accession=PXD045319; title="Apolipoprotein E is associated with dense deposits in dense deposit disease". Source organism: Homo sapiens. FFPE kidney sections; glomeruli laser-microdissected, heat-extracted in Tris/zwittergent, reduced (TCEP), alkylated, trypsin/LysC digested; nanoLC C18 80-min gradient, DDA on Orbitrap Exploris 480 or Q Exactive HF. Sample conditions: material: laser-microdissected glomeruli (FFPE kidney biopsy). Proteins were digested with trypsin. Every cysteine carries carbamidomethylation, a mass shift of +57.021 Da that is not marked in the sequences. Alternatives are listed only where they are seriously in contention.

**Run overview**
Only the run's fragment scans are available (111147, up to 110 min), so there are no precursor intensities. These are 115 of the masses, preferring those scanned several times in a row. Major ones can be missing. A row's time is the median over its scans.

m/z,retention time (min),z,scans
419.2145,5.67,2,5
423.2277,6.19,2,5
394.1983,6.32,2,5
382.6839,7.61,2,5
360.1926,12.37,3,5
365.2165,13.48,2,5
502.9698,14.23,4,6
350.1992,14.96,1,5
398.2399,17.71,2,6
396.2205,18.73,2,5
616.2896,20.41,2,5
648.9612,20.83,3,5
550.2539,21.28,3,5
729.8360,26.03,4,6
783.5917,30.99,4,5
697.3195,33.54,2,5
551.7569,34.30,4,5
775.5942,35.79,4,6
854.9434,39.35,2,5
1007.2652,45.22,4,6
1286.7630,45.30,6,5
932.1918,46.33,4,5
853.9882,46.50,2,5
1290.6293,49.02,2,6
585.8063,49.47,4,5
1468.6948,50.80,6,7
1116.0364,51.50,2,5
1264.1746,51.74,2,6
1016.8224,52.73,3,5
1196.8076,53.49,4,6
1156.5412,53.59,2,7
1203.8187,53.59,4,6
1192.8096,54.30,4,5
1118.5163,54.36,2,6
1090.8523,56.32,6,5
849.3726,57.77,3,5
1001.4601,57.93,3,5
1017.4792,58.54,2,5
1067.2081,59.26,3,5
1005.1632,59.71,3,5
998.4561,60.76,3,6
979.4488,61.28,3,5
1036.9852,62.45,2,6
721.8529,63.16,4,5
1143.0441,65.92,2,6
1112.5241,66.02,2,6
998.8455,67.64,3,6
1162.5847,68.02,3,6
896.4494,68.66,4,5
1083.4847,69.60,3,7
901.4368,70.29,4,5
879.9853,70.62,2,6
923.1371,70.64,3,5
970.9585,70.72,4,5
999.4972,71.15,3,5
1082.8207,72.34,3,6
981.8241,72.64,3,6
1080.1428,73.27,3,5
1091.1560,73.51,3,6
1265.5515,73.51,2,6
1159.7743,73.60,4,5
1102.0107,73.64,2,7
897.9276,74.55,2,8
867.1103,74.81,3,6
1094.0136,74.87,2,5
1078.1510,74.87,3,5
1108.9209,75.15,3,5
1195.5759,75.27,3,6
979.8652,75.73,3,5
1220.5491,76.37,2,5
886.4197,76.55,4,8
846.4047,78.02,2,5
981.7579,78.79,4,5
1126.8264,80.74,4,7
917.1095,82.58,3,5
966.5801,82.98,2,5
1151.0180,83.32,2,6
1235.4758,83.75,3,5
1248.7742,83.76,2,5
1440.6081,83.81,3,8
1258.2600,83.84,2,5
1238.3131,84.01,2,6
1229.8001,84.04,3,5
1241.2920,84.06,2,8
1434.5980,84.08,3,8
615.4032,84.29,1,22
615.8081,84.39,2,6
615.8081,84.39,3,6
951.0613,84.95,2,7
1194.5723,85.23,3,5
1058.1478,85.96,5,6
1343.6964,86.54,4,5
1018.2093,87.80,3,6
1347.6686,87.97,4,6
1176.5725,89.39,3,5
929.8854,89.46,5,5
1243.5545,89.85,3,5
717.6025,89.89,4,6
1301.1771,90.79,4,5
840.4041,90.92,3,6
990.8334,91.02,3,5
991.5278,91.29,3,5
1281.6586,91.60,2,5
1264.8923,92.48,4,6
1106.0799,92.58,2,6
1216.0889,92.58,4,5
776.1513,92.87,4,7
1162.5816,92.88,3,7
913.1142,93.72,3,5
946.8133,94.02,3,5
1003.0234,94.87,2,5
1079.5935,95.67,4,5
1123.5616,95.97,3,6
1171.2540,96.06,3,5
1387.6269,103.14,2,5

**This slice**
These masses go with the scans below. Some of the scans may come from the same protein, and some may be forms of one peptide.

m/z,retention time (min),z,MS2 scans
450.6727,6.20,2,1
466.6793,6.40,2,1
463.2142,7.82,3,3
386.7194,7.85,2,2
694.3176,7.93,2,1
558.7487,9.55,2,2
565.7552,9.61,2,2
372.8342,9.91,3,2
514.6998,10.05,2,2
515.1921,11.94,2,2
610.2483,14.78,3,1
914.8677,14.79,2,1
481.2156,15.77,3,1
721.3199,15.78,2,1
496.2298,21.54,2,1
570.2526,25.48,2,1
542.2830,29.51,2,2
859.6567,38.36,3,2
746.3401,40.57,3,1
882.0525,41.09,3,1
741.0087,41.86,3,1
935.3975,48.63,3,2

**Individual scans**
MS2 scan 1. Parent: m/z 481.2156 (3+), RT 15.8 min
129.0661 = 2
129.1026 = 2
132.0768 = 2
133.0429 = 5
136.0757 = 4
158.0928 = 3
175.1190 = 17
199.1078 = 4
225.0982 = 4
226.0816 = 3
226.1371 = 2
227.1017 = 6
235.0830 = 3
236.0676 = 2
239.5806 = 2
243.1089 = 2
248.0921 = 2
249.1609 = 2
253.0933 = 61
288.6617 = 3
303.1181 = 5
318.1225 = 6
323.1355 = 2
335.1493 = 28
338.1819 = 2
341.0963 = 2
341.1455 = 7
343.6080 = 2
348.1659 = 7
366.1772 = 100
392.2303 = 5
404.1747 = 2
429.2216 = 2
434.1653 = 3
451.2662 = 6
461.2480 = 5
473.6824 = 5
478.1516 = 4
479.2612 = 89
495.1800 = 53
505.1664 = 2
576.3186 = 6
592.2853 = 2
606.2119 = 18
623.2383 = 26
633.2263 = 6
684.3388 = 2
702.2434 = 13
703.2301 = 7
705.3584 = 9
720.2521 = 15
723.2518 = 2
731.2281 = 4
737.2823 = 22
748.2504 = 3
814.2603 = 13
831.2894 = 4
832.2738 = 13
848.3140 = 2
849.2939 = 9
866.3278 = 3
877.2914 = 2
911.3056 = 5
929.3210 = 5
Interpretation: DHILPENQCCR [very strong]
Interpreted peaks: [(175.1190, "y1"), (335.1493, "y2"), (495.1800, "y3"), (248.0921, "y3++"), (623.2383, "y4"), (737.2823, "y5"), (866.3278, "y6"), (253.0933, "b2"), (366.1772, "b3"), (479.2612, "b4"), (576.3186, "b5"), (288.6617, "b5++"), (705.3584, "b6"), (158.0928, "y1-NH3"), (318.1225, "y2-NH3"), (478.1516, "y3-NH3"), (239.5806, "y3-NH3++"), (606.2119, "y4-NH3"), (720.2521, "y5-NH3"), (848.3140, "y6-H2O"), (849.2939, "y6-NH3"), (473.6824, "y7-NH3++"), (235.0830, "b2-H2O"), (348.1659, "b3-H2O"), (461.2480, "b4-H2O"), (225.0982, "a2"), (338.1819, "a3"), (451.2662, "a4"), (199.1078, "internal PE-CO"), (227.1017, "internal PE"), (243.1089, "internal NQ"), (323.1355, "internal PEN-H2O"), (341.1455, "internal PEN"), (133.0429, "imm. C(cam)")]

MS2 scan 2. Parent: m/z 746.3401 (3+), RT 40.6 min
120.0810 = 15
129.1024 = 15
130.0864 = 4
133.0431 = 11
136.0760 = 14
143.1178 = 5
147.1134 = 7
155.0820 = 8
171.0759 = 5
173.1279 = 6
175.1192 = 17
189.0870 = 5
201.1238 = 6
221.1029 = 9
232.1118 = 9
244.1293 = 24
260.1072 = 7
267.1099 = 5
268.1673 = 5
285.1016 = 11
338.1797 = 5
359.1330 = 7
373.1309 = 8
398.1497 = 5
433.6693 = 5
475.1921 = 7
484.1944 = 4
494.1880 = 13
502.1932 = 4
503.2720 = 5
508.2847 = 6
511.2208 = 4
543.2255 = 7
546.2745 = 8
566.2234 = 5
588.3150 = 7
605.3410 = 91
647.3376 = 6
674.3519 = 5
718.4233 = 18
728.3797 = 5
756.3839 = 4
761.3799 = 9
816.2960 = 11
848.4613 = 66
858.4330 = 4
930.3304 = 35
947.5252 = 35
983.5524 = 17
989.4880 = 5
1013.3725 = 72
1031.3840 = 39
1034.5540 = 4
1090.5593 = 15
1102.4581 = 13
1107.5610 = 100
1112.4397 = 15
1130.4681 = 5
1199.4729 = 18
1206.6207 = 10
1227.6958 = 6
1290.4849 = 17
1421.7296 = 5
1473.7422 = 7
Interpretation: unassigned

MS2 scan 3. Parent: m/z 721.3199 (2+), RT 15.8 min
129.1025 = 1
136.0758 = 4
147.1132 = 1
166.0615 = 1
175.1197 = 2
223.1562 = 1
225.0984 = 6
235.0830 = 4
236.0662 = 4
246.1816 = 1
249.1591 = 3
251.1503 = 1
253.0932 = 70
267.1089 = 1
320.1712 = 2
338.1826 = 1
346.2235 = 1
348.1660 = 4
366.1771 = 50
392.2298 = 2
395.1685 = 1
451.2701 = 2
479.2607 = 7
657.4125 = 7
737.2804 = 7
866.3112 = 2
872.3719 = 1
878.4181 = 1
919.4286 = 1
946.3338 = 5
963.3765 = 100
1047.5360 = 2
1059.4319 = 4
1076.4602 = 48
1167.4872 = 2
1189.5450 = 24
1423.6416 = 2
The same neutral mass as scan 1, at another charge and at about the same time. Shared peaks include that scan's b2, b3, b4, y1 and y5.
Interpretation: DHILPENQCCR [very strong]
Interpreted peaks: [(175.1197, "y1"), (737.2804, "y5"), (963.3765, "y7"), (1076.4602, "y8"), (1189.5450, "y9"), (253.0932, "b2"), (366.1771, "b3"), (479.2607, "b4"), (1059.4319, "y8-NH3"), (235.0830, "b2-H2O"), (348.1660, "b3-H2O"), (225.0984, "a2"), (338.1826, "a3"), (223.1562, "internal HI-CO"), (251.1503, "internal HI")]

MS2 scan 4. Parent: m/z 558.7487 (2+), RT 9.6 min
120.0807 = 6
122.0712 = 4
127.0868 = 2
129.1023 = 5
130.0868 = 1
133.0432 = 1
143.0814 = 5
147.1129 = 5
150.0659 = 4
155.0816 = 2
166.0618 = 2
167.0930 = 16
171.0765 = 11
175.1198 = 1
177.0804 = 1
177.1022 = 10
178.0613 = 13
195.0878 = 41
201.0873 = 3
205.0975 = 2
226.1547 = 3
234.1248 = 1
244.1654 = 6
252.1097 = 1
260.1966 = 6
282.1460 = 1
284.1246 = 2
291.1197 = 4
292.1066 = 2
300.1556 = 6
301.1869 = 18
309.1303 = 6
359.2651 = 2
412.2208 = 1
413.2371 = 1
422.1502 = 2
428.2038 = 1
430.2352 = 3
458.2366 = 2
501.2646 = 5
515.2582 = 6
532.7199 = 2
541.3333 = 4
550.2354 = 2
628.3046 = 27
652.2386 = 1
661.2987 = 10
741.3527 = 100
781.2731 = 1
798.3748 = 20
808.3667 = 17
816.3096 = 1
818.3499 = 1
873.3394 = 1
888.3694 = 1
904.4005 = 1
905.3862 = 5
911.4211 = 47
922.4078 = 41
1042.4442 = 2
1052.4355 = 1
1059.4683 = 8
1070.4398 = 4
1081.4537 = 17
Interpretation: GHNFCAEGPK [very strong]
Interpreted peaks: [(147.1129, "y1"), (244.1654, "y2"), (301.1869, "y3"), (501.2646, "y5"), (661.2987, "y6"), (808.3667, "y7"), (922.4078, "y8"), (1059.4683, "y9"), (195.0878, "b2"), (309.1303, "b3"), (816.3096, "b7"), (873.3394, "b8"), (129.1023, "y1-H2O"), (130.0868, "y1-NH3"), (226.1547, "y2-H2O"), (412.2208, "y4-H2O"), (904.4005, "y8-H2O"), (905.3862, "y8-NH3"), (1042.4442, "y9-NH3"), (291.1197, "b3-H2O"), (292.1066, "b3-NH3"), (167.0930, "a2"), (550.2354, "parent-NH3++"), (284.1246, "internal EGP"), (422.1502, "internal NFC"), (120.0807, "imm. F"), (133.0432, "imm. C(cam)")]

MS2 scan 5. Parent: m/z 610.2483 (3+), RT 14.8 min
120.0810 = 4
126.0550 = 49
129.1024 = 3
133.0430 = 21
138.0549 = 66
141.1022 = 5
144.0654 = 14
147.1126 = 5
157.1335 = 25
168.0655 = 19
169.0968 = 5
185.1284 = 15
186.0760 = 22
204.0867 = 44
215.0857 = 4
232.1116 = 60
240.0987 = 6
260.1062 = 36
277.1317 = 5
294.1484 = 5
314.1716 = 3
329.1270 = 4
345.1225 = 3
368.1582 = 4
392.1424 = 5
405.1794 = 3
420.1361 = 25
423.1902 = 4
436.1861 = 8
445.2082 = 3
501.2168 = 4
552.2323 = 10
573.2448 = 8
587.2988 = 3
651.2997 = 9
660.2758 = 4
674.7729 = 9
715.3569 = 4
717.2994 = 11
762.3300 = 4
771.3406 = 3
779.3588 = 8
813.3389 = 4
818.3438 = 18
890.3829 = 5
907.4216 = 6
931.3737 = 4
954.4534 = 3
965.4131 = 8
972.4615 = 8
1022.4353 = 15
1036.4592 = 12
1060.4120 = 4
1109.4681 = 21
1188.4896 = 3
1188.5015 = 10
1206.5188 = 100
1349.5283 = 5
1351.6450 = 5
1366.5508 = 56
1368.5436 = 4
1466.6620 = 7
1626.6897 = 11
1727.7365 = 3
Interpretation: unidentified

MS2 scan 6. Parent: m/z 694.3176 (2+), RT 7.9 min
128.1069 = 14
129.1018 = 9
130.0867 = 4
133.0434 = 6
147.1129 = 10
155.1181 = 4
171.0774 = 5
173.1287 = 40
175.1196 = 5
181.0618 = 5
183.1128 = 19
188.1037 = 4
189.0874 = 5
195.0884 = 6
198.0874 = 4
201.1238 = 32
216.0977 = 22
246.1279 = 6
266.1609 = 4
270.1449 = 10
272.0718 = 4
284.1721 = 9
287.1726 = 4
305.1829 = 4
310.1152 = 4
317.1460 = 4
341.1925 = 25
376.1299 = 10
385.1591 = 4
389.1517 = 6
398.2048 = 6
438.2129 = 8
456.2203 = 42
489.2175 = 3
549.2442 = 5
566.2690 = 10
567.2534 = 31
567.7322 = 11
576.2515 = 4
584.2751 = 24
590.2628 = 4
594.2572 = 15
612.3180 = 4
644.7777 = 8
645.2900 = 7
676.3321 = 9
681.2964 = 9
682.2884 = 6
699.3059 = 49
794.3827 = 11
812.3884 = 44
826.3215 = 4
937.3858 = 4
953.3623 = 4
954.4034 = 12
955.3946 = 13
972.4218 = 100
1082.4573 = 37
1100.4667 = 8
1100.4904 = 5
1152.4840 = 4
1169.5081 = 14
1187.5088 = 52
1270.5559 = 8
Interpretation: VTSQCLDQN(+0.98)GHK [very strong]
Interpreted peaks: [(147.1129, "y1"), (284.1721, "y2"), (341.1925, "y3"), (456.2203, "y4"), (584.2751, "y5"), (699.3059, "y6"), (812.3884, "y7"), (972.4218, "y8"), (1100.4904, "y9"), (1187.5088, "y10"), (594.2572, "y10++"), (644.7777, "y11++"), (201.1238, "b2"), (576.2515, "b5"), (129.1018, "y1-H2O"), (130.0867, "y1-NH3"), (266.1609, "y2-H2O"), (438.2129, "y4-H2O"), (567.2534, "y5-NH3"), (681.2964, "y6-H2O"), (682.2884, "y6-NH3"), (794.3827, "y7-H2O"), (954.4034, "y8-H2O"), (955.3946, "y8-NH3"), (1082.4573, "y9-H2O"), (1169.5081, "y10-H2O"), (1270.5559, "y11-H2O"), (183.1128, "b2-H2O"), (270.1449, "b3-H2O"), (398.2048, "b4-H2O"), (173.1287, "a2"), (171.0774, "internal TS-H2O"), (188.1037, "internal SQ-CO"), (189.0874, "internal TS"), (195.0884, "internal GH"), (198.0874, "internal SQ-H2O"), (216.0977, "internal SQ"), (310.1152, "internal N(+0.98)GH"), (317.1460, "internal TSQ"), (376.1299, "internal SQC"), (389.1517, "internal CLD"), (133.0434, "imm. C(cam)")]

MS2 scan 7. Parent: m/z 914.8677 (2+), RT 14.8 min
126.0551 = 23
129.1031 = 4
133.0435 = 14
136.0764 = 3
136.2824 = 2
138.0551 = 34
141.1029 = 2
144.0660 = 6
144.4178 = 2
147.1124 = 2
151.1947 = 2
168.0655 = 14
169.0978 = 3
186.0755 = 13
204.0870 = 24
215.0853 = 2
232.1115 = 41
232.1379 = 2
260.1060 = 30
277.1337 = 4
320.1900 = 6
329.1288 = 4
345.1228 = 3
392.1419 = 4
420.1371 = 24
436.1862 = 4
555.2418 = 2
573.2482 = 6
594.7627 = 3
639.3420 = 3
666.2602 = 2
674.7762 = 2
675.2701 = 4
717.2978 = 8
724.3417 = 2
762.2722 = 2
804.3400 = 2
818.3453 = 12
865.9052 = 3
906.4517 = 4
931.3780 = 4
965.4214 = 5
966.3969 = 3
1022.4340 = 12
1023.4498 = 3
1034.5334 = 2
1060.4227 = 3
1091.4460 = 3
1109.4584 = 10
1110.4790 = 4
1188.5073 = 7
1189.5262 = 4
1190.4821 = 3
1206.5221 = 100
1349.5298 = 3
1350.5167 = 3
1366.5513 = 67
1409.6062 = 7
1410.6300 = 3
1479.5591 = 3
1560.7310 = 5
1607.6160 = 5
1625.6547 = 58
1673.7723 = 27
Interpretation: CVCPSGFTGSHCEK with O-linked sugar of composition HexNAc1 (+203.079 Da) (unlocalised) [strong]
Interpreted peaks: [(147.1124, "y1"), (436.1862, "y3"), (573.2482, "y4"), (717.2978, "y6"), (818.3453, "y7"), (965.4214, "y8"), (1022.4340, "y9"), (1109.4584, "y10"), (555.2418, "y10++"), (1206.5221, "y11"), (1366.5513, "y12"), (260.1060, "b2"), (420.1371, "b3"), (966.3969, "b9"), (1190.4821, "b11"), (1350.5167, "b12"), (1479.5591, "b13"), (129.1031, "y1-H2O"), (1091.4460, "y10-H2O"), (1188.5073, "y11-H2O"), (594.7627, "y11-H2O++"), (1349.5298, "y12-NH3"), (674.7762, "y12-H2O++"), (675.2701, "y12-NH3++"), (133.0435, "a1"), (232.1115, "a2"), (392.1419, "a3"), (138.0551, "ox HexNAc fragment"), (144.0660, "ox HexNAc fragment"), (168.0655, "ox HexNAc-2H2O"), (186.0755, "ox HexNAc-H2O"), (204.0870, "ox HexNAc"), (1625.6547, "Y0"), (345.1228, "internal CPS")]

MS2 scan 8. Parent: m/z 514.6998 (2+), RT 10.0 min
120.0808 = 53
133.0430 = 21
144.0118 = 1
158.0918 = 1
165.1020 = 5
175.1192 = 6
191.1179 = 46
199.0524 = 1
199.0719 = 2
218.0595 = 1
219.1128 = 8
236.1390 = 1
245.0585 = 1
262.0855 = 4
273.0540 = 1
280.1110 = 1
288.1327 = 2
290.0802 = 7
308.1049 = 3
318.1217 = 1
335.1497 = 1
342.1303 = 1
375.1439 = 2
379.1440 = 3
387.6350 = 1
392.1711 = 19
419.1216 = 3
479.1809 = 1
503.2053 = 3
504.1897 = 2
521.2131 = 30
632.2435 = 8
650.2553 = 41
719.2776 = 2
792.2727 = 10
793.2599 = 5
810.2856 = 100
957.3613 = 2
Interpretation: AFCEEGCR [very strong]
Interpreted peaks: [(175.1192, "y1"), (335.1497, "y2"), (392.1711, "y3"), (521.2131, "y4"), (650.2553, "y5"), (810.2856, "y6"), (957.3613, "y7"), (479.1809, "y7++"), (219.1128, "b2"), (379.1440, "b3"), (158.0918, "y1-NH3"), (318.1217, "y2-NH3"), (375.1439, "y3-NH3"), (503.2053, "y4-H2O"), (504.1897, "y4-NH3"), (632.2435, "y5-H2O"), (792.2727, "y6-H2O"), (793.2599, "y6-NH3"), (191.1179, "a2"), (218.0595, "internal GC"), (262.0855, "internal CE-CO"), (280.1110, "internal FC-CO"), (290.0802, "internal CE"), (308.1049, "internal FC"), (419.1216, "internal CEE"), (120.0808, "imm. F"), (133.0430, "imm. C(cam)")]

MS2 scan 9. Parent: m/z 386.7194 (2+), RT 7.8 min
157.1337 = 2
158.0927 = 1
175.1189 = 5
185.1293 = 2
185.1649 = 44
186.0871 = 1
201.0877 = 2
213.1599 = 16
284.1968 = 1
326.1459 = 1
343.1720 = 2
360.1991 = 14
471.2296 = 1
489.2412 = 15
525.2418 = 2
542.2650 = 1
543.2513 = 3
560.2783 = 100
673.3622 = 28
Interpretation: VLAEGQR [very strong]
Interpreted peaks: [(175.1189, "y1"), (360.1991, "y3"), (489.2412, "y4"), (560.2783, "y5"), (673.3622, "y6"), (213.1599, "b2"), (284.1968, "b3"), (158.0927, "y1-NH3"), (343.1720, "y3-NH3"), (471.2296, "y4-H2O"), (542.2650, "y5-H2O"), (543.2513, "y5-NH3"), (185.1649, "a2"), (157.1337, "internal LA-CO"), (185.1293, "internal LA"), (186.0871, "internal GQ"), (201.0877, "internal AE")]

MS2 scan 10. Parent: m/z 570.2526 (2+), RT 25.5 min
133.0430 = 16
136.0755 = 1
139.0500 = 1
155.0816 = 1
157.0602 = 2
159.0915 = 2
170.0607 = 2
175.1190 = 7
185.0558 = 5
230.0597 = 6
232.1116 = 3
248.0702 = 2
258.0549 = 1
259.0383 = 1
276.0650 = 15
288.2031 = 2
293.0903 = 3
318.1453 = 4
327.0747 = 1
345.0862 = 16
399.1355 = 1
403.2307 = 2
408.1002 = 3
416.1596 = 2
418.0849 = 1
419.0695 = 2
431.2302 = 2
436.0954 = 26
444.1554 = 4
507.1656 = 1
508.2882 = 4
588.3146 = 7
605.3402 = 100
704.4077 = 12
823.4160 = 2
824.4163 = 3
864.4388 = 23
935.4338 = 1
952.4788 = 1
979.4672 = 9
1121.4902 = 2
Interpretation: CDCVPGYIR [very strong]
Interpreted peaks: [(175.1190, "y1"), (288.2031, "y2"), (508.2882, "y4"), (605.3402, "y5"), (704.4077, "y6"), (864.4388, "y7"), (979.4672, "y8"), (276.0650, "b2"), (436.0954, "b3"), (588.3146, "y5-NH3"), (258.0549, "b2-H2O"), (418.0849, "b3-H2O"), (133.0430, "a1"), (248.0702, "a2"), (408.1002, "a3"), (155.0816, "internal PG"), (318.1453, "internal PGY"), (431.2302, "internal PGYI"), (136.0755, "imm. Y")]

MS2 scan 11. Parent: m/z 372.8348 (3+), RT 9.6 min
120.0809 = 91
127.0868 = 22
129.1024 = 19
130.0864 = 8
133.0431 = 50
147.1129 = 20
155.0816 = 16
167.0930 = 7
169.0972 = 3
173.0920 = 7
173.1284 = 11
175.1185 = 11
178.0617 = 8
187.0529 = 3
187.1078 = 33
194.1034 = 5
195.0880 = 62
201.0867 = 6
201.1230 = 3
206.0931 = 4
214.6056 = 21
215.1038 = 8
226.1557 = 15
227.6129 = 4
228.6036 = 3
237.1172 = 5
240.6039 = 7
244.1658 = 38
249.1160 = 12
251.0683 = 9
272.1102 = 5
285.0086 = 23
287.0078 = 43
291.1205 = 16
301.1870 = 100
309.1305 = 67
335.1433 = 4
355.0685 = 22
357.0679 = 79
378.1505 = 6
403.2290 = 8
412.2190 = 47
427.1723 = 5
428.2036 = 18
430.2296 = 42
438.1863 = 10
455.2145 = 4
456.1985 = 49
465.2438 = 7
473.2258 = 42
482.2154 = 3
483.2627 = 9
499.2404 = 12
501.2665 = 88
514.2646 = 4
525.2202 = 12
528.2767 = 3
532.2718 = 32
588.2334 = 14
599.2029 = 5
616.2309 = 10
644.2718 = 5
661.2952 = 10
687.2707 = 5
Same neutral mass as scan 4, in a different charge state and at about the same time. The peaks in common include scan 4's b2, b3, y1, y2, y3, y5 and y6.
Interpretation: GHNFCAEGPK [very strong]
Interpreted peaks: [(147.1129, "y1"), (244.1658, "y2"), (301.1870, "y3"), (430.2296, "y4"), (501.2665, "y5"), (661.2952, "y6"), (195.0880, "b2"), (309.1305, "b3"), (456.1985, "b4"), (228.6036, "b4++"), (616.2309, "b5"), (687.2707, "b6"), (129.1024, "y1-H2O"), (130.0864, "y1-NH3"), (226.1557, "y2-H2O"), (412.2190, "y4-H2O"), (644.2718, "y6-NH3"), (291.1205, "b3-H2O"), (438.1863, "b4-H2O"), (599.2029, "b5-NH3"), (167.0930, "a2"), (428.2036, "a4"), (588.2334, "a5"), (127.0868, "internal GP-CO"), (155.0816, "internal GP"), (173.0920, "internal AE-CO"), (201.0867, "internal AE"), (120.0809, "imm. F"), (133.0431, "imm. C(cam)")]

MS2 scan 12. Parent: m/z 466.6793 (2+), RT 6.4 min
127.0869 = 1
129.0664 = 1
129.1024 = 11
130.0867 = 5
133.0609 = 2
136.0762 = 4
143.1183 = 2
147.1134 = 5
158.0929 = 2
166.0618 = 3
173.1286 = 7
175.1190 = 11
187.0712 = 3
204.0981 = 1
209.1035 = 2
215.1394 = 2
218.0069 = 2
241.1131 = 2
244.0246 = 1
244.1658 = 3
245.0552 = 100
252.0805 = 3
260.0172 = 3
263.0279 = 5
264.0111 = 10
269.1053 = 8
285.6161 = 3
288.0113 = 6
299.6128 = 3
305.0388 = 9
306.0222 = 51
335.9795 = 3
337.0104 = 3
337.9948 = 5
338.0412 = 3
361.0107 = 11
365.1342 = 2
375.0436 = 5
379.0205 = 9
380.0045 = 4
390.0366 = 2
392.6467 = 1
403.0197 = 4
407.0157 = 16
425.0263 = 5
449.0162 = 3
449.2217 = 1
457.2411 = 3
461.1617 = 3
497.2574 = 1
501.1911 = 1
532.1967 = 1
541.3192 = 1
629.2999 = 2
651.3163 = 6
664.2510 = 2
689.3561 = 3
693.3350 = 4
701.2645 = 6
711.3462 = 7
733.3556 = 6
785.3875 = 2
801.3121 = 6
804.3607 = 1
Interpretation: MHYCHAN [moderate]
Interpreted peaks: [(133.0609, "y1"), (204.0981, "y2"), (501.1911, "y4"), (664.2510, "y5"), (801.3121, "y6"), (269.1053, "b2"), (365.1342, "b5++"), (187.0712, "y2-NH3"), (392.6467, "y6-NH3++"), (241.1131, "a2"), (136.0762, "imm. Y")]

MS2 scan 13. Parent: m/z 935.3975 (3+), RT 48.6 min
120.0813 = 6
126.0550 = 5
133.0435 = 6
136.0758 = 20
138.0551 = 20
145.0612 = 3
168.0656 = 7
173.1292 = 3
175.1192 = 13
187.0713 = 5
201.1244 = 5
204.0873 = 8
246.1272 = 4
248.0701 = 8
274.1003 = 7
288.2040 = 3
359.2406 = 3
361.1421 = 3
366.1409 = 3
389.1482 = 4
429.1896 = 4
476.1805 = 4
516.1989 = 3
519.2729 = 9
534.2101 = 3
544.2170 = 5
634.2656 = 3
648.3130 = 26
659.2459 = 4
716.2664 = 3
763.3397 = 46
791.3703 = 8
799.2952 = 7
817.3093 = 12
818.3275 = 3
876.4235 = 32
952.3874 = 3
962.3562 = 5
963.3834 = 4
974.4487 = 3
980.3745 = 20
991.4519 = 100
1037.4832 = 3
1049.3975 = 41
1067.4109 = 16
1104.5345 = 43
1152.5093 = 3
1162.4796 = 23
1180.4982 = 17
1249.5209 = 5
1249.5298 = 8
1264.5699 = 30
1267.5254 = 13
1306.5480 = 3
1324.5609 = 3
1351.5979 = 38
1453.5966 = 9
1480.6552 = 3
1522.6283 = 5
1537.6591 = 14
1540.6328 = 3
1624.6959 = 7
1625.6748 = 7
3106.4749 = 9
Interpretation: SGFHDDGTYSLSGESCIDIDECALR [very strong]
Interpreted peaks: [(175.1192, "y1"), (288.2040, "y2"), (359.2406, "y3"), (519.2729, "y4"), (648.3130, "y5"), (763.3397, "y6"), (876.4235, "y7"), (991.4519, "y8"), (1104.5345, "y9"), (1264.5699, "y10"), (1351.5979, "y11"), (1480.6552, "y12"), (1537.6591, "y13"), (1624.6959, "y14"), (145.0612, "b2"), (429.1896, "b4"), (544.2170, "b5"), (659.2459, "b6"), (716.2664, "b7"), (817.3093, "b8"), (980.3745, "b9"), (1067.4109, "b10"), (534.2101, "b10++"), (1180.4982, "b11"), (1267.5254, "b12"), (634.2656, "b12++"), (1324.5609, "b13"), (1453.5966, "b14"), (1540.6328, "b15"), (799.2952, "b8-H2O"), (962.3562, "b9-H2O"), (1049.3975, "b10-H2O"), (1162.4796, "b11-H2O"), (1249.5209, "b12-H2O"), (1306.5480, "b13-H2O"), (1522.6283, "b15-H2O"), (952.3874, "a9"), (173.1292, "internal SL-CO"), (187.0713, "internal GE"), (201.1244, "internal SL"), (248.0701, "internal SC"), (389.1482, "internal CID"), (476.1805, "internal SCID"), (120.0813, "imm. F"), (133.0435, "imm. C(cam)"), (136.0758, "imm. Y")]

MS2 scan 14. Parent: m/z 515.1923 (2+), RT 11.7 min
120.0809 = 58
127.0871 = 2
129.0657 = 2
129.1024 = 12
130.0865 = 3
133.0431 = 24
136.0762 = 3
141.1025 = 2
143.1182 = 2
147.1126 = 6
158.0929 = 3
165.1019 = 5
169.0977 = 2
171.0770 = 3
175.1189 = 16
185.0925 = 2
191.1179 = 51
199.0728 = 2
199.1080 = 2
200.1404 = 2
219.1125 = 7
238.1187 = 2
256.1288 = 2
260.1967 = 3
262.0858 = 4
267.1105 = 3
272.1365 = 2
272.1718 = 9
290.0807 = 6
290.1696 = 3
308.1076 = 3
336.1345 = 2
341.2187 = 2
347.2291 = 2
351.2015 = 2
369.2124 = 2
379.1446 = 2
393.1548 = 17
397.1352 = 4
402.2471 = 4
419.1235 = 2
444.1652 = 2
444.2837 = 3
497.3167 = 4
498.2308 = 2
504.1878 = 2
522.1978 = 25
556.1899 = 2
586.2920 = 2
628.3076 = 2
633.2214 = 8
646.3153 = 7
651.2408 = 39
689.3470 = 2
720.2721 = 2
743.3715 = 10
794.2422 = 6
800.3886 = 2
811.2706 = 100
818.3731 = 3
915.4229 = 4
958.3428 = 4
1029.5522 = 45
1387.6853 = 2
Interpretation: no confident match

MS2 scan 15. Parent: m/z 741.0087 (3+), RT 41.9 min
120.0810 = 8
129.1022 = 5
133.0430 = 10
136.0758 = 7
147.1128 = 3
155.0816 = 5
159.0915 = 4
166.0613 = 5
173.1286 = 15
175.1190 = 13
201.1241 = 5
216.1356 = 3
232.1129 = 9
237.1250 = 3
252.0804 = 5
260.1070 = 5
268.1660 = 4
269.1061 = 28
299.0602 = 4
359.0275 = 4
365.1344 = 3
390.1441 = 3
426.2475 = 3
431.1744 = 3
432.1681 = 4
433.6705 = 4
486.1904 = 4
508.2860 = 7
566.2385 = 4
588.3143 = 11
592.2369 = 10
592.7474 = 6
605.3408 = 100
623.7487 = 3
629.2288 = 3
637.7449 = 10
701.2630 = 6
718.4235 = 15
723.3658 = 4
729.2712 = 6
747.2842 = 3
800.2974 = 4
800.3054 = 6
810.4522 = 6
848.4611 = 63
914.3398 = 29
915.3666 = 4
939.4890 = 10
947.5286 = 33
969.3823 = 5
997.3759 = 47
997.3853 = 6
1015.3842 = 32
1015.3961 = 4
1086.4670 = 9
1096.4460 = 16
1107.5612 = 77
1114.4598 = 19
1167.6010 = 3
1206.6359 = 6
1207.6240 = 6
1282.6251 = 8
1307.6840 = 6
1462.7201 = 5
Interpretation: no confident match

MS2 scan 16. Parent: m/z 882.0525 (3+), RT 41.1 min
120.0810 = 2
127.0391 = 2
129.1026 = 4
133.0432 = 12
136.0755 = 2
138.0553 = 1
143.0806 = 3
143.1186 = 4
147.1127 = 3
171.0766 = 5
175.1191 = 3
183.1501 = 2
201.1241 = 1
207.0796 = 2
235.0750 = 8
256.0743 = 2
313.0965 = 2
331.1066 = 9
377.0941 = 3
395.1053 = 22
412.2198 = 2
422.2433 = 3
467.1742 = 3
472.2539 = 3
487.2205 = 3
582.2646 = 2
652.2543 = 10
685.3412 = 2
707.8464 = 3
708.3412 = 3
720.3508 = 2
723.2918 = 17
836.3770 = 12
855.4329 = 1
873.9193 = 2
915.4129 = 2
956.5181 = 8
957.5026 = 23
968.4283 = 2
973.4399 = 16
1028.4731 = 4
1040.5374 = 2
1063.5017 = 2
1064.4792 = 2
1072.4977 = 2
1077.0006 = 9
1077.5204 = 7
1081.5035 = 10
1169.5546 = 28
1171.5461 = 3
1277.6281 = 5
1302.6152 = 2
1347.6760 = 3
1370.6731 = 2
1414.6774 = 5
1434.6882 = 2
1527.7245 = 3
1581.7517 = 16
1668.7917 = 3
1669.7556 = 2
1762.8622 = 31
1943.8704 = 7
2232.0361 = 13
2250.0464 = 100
Interpretation: M(+15.99)SCPPLNCSPDSLPVHIAGQCCK [very strong]
Interpreted peaks: [(147.1127, "y1"), (467.1742, "y3"), (652.2543, "y5"), (723.2918, "y6"), (836.3770, "y7"), (973.4399, "y8"), (487.2205, "y8++"), (1072.4977, "y9"), (1169.5546, "y10"), (685.3412, "y12++"), (1581.7517, "y14"), (1668.7917, "y15"), (1028.4731, "y18++"), (1077.0006, "y19++"), (2250.0464, "y20"), (235.0750, "b2"), (395.1053, "b3"), (129.1026, "y1-H2O"), (2232.0361, "y20-H2O"), (171.0766, "b2-CH4SO"), (331.1066, "b3-CH4SO"), (377.0941, "b3-H2O"), (207.0796, "a2"), (201.1241, "internal SL"), (422.2433, "internal PPLN"), (133.0432, "imm. C(cam)")]

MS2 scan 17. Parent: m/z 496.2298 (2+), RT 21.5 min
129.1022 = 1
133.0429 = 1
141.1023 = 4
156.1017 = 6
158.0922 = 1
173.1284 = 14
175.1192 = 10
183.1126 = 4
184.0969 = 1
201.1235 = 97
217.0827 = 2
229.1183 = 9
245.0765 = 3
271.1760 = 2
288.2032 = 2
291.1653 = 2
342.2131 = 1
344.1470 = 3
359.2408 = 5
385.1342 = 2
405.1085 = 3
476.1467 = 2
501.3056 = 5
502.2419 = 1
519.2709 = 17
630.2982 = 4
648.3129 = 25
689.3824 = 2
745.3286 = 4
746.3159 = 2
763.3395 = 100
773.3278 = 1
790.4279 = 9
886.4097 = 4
Against scan 13, this peptide measures about 1812.73 Da lighter. Recurring here: scan 13's y1, y2, y3, y4, y5 and y6.
Interpretation: DIDECALR [very strong]
Interpreted peaks: [(175.1192, "y1"), (288.2032, "y2"), (359.2408, "y3"), (519.2709, "y4"), (648.3129, "y5"), (763.3395, "y6"), (229.1183, "b2"), (344.1470, "b3"), (158.0922, "y1-NH3"), (271.1760, "y2-NH3"), (342.2131, "y3-NH3"), (502.2419, "y4-NH3"), (630.2982, "y5-H2O"), (745.3286, "y6-H2O"), (746.3159, "y6-NH3"), (201.1235, "a2"), (217.0827, "internal DE-CO"), (245.0765, "internal DE"), (405.1085, "internal DEC"), (476.1467, "internal DECA"), (133.0429, "imm. C(cam)")]
Apparently also in the isolation window: SITSTPLSGK (2+), giving y3 291.1653, y5 501.3056, y7 689.3824, y8 790.4279

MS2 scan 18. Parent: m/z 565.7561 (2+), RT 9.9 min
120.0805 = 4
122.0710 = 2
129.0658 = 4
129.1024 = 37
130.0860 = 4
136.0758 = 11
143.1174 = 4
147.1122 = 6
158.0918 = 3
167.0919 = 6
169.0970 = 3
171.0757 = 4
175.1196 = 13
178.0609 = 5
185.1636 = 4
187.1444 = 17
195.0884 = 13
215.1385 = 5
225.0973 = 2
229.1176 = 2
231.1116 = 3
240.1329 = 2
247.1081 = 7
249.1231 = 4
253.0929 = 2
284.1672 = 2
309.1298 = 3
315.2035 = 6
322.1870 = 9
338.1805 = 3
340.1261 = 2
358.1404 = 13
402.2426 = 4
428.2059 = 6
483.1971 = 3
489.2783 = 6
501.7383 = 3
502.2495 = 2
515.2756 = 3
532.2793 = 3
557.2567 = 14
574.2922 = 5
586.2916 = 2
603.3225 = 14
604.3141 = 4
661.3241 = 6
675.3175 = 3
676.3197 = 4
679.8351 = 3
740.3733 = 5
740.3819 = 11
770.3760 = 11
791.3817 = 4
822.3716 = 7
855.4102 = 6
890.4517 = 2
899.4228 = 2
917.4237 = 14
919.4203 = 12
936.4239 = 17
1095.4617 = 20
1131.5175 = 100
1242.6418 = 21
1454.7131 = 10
Interpretation: no reliable match

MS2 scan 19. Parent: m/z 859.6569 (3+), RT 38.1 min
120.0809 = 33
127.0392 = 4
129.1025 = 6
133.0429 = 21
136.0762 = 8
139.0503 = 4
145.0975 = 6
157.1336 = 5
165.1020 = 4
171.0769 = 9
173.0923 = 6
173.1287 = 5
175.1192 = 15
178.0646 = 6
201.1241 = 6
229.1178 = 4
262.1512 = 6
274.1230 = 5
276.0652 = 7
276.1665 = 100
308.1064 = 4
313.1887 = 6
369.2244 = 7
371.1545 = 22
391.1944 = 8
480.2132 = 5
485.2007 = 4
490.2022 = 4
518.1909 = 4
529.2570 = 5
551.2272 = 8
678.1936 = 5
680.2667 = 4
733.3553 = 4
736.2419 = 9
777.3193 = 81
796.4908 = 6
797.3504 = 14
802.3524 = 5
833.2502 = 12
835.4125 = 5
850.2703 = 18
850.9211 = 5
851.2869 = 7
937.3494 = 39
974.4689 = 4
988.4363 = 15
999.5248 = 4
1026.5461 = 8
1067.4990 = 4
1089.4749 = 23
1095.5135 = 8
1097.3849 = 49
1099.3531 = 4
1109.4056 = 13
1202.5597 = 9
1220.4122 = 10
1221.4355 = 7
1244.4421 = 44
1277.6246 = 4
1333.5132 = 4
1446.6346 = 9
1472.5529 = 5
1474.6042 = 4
Interpretation: TACDCQNPSADLFCCPECDTR [very strong]
Interpreted peaks: [(175.1192, "y1"), (276.1665, "y2"), (391.1944, "y3"), (551.2272, "y4"), (680.2667, "y5"), (777.3193, "y6"), (937.3494, "y7"), (1097.3849, "y8"), (1244.4421, "y9"), (1472.5529, "y11"), (173.0923, "b2"), (736.2419, "b6"), (850.2703, "b7"), (1220.4122, "b11"), (1333.5132, "b12"), (833.2502, "b7-NH3"), (145.0975, "a2"), (201.1241, "internal DL-CO"), (229.1178, "internal DL"), (276.0652, "internal CD"), (308.1064, "internal FC"), (371.1545, "internal PSAD"), (120.0809, "imm. F"), (133.0429, "imm. C(cam)")]

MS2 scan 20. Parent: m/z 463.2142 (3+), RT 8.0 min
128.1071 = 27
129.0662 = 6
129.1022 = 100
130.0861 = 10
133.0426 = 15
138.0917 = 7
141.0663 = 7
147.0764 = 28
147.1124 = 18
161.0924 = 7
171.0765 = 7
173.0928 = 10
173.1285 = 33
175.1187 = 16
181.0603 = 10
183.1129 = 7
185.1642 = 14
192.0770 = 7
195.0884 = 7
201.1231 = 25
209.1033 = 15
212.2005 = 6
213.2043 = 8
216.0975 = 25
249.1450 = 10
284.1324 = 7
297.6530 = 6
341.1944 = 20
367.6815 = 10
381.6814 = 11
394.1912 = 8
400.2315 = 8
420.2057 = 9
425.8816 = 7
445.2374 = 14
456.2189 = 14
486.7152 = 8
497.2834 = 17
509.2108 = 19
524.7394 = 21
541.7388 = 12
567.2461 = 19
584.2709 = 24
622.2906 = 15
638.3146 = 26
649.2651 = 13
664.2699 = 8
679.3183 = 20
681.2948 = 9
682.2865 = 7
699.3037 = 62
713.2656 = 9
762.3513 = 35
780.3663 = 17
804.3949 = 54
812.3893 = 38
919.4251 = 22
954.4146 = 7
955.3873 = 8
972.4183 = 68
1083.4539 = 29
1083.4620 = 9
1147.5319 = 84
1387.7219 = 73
Same neutral mass as scan 6, in a different charge state and at about the same time. Recurring here: scan 6's b2, y1, y3, y4, y6, y7 and y8.
Interpretation: VTSQCLDQN(+0.98)GHK [very strong]
Interpreted peaks: [(147.1124, "y1"), (341.1944, "y3"), (456.2189, "y4"), (699.3037, "y6"), (812.3893, "y7"), (972.4183, "y8"), (486.7152, "y8++"), (201.1231, "b2"), (129.1022, "y1-H2O"), (130.0861, "y1-NH3"), (567.2461, "y5-NH3"), (284.1324, "y5-NH3++"), (681.2948, "y6-H2O"), (954.4146, "y8-H2O"), (955.3873, "y8-NH3"), (1083.4539, "y9-NH3"), (541.7388, "y9-H2O++"), (183.1129, "b2-H2O"), (173.1285, "a2"), (133.0426, "imm. C(cam)")]

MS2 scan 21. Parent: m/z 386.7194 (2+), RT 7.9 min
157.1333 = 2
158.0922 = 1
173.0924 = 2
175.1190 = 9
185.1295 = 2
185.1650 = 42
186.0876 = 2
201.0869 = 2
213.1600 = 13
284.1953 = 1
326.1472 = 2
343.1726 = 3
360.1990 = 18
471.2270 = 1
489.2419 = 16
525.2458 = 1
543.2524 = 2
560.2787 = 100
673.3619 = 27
Same precursor as scan 9 and at about the same time. Recurring here: that scan's b2, b3, y1, y3, y4, y5 and y6.
Interpretation: VLAEGQR [very strong]
Interpreted peaks: [(175.1190, "y1"), (360.1990, "y3"), (489.2419, "y4"), (560.2787, "y5"), (673.3619, "y6"), (213.1600, "b2"), (284.1953, "b3"), (158.0922, "y1-NH3"), (343.1726, "y3-NH3"), (471.2270, "y4-H2O"), (543.2524, "y5-NH3"), (185.1650, "a2"), (157.1333, "internal LA-CO"), (173.0924, "internal AE-CO"), (185.1295, "internal LA"), (186.0876, "internal GQ"), (201.0869, "internal AE")]

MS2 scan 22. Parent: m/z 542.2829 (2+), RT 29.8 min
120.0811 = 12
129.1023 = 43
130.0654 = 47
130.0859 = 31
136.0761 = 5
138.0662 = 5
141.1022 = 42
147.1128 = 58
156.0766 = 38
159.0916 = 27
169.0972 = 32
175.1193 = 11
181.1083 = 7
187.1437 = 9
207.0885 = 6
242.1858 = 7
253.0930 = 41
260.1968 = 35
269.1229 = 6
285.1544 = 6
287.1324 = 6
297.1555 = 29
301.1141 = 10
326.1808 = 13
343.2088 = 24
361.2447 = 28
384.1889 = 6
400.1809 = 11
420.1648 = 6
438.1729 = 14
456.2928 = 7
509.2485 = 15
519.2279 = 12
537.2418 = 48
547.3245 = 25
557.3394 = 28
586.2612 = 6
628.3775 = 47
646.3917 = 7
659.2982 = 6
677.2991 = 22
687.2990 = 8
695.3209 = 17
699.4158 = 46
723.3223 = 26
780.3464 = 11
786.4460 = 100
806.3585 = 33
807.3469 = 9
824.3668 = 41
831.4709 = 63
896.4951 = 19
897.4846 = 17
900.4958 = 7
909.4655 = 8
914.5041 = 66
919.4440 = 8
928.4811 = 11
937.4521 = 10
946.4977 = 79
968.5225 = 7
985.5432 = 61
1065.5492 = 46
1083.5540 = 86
Interpretation: HN(+0.98)GQVWTLK [very strong]
Interpreted peaks: [(147.1128, "y1"), (260.1968, "y2"), (361.2447, "y3"), (547.3245, "y4"), (646.3917, "y5"), (831.4709, "y7"), (946.4977, "y8"), (253.0930, "b2"), (438.1729, "b4"), (537.2418, "b5"), (269.1229, "b5++"), (723.3223, "b6"), (824.3668, "b7"), (937.4521, "b8"), (129.1023, "y1-H2O"), (130.0859, "y1-NH3"), (242.1858, "y2-H2O"), (628.3775, "y5-H2O"), (928.4811, "y8-H2O"), (420.1648, "b4-H2O"), (519.2279, "b5-H2O"), (806.3585, "b7-H2O"), (807.3469, "b7-NH3"), (919.4440, "b8-H2O"), (509.2485, "a5"), (695.3209, "a6"), (1083.5540, "parent"), (285.1544, "internal GQV"), (301.1141, "internal N(+0.98)GQ"), (400.1809, "internal N(+0.98)GQV"), (159.0916, "imm. W")]

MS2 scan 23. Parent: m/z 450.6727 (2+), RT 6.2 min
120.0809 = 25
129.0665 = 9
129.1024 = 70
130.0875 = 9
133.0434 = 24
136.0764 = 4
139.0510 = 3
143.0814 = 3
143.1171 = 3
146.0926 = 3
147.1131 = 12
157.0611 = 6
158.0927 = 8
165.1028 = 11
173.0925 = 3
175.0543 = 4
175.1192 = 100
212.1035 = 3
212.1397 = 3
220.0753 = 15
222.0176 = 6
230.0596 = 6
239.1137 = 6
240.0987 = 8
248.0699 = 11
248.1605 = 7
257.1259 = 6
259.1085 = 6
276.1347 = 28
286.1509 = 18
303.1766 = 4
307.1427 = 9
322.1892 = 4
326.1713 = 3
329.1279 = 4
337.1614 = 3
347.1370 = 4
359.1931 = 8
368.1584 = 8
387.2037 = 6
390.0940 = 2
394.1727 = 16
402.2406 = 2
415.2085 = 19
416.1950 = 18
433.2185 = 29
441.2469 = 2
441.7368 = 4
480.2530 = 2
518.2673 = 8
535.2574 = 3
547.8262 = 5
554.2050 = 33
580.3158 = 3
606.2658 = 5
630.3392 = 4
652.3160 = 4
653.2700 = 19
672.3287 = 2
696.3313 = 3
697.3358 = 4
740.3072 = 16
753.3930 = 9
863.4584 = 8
Interpretation: CSVCSCK [very strong]
Interpreted peaks: [(147.1131, "y1"), (307.1427, "y2"), (394.1727, "y3"), (554.2050, "y4"), (653.2700, "y5"), (740.3072, "y6"), (248.0699, "b2"), (347.1370, "b3"), (129.1024, "y1-H2O"), (130.0875, "y1-NH3"), (230.0596, "b2-H2O"), (329.1279, "b3-H2O"), (133.0434, "a1"), (220.0753, "a2")]

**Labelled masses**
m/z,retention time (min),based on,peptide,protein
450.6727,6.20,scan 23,CSVCSCK,NELL1
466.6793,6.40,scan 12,MHYCHAN (uncertain),"NELL1, if the peptide is right"
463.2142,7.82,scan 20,VTSQCLDQN(+0.98)GHK,NELL1
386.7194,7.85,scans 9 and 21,VLAEGQR,NELL1
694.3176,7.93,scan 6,VTSQCLDQN(+0.98)GHK,NELL1
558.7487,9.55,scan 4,GHNFCAEGPK,NELL1
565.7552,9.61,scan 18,unassigned,-
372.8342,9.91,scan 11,GHNFCAEGPK,NELL1
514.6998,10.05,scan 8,AFCEEGCR,NELL1
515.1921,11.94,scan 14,unassigned,-
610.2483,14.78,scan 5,unassigned,-
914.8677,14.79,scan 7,"CVCPSGFTGSHCEK, carrying O-linked sugar of composition HexNAc1 (+203.079 Da) at an undetermined site",NELL1
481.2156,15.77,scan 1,DHILPENQCCR,NELL1
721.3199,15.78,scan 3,DHILPENQCCR,NELL1
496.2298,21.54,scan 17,DIDECALR,NELL1
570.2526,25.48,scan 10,CDCVPGYIR,NELL1
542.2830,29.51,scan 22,HN(+0.98)GQVWTLK,NELL1
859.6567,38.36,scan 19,TACDCQNPSADLFCCPECDTR,NELL1
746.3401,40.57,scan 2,unassigned,-
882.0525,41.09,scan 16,M(+15.99)SCPPLNCSPDSLPVHIAGQCCK,NELL1
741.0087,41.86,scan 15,unassigned,-
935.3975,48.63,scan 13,SGFHDDGTYSLSGESCIDIDECALR,NELL1

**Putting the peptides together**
- Scans 1, 3, 4, 6, 7, 8, 9, 10, 11, 13, 16, 17, 19, 20, 21, 22 and 23: 13 peptides of Protein kinase C-binding protein NELL1 (NELL1, Q92832). These scans cover residues 307-329, 341-347, 377-387, 391-400, 460-468, 517-524, 535-548, 579-603, 642-650, 654-660 and 669-701 of its 810 residues. Scan 12 may belong here too.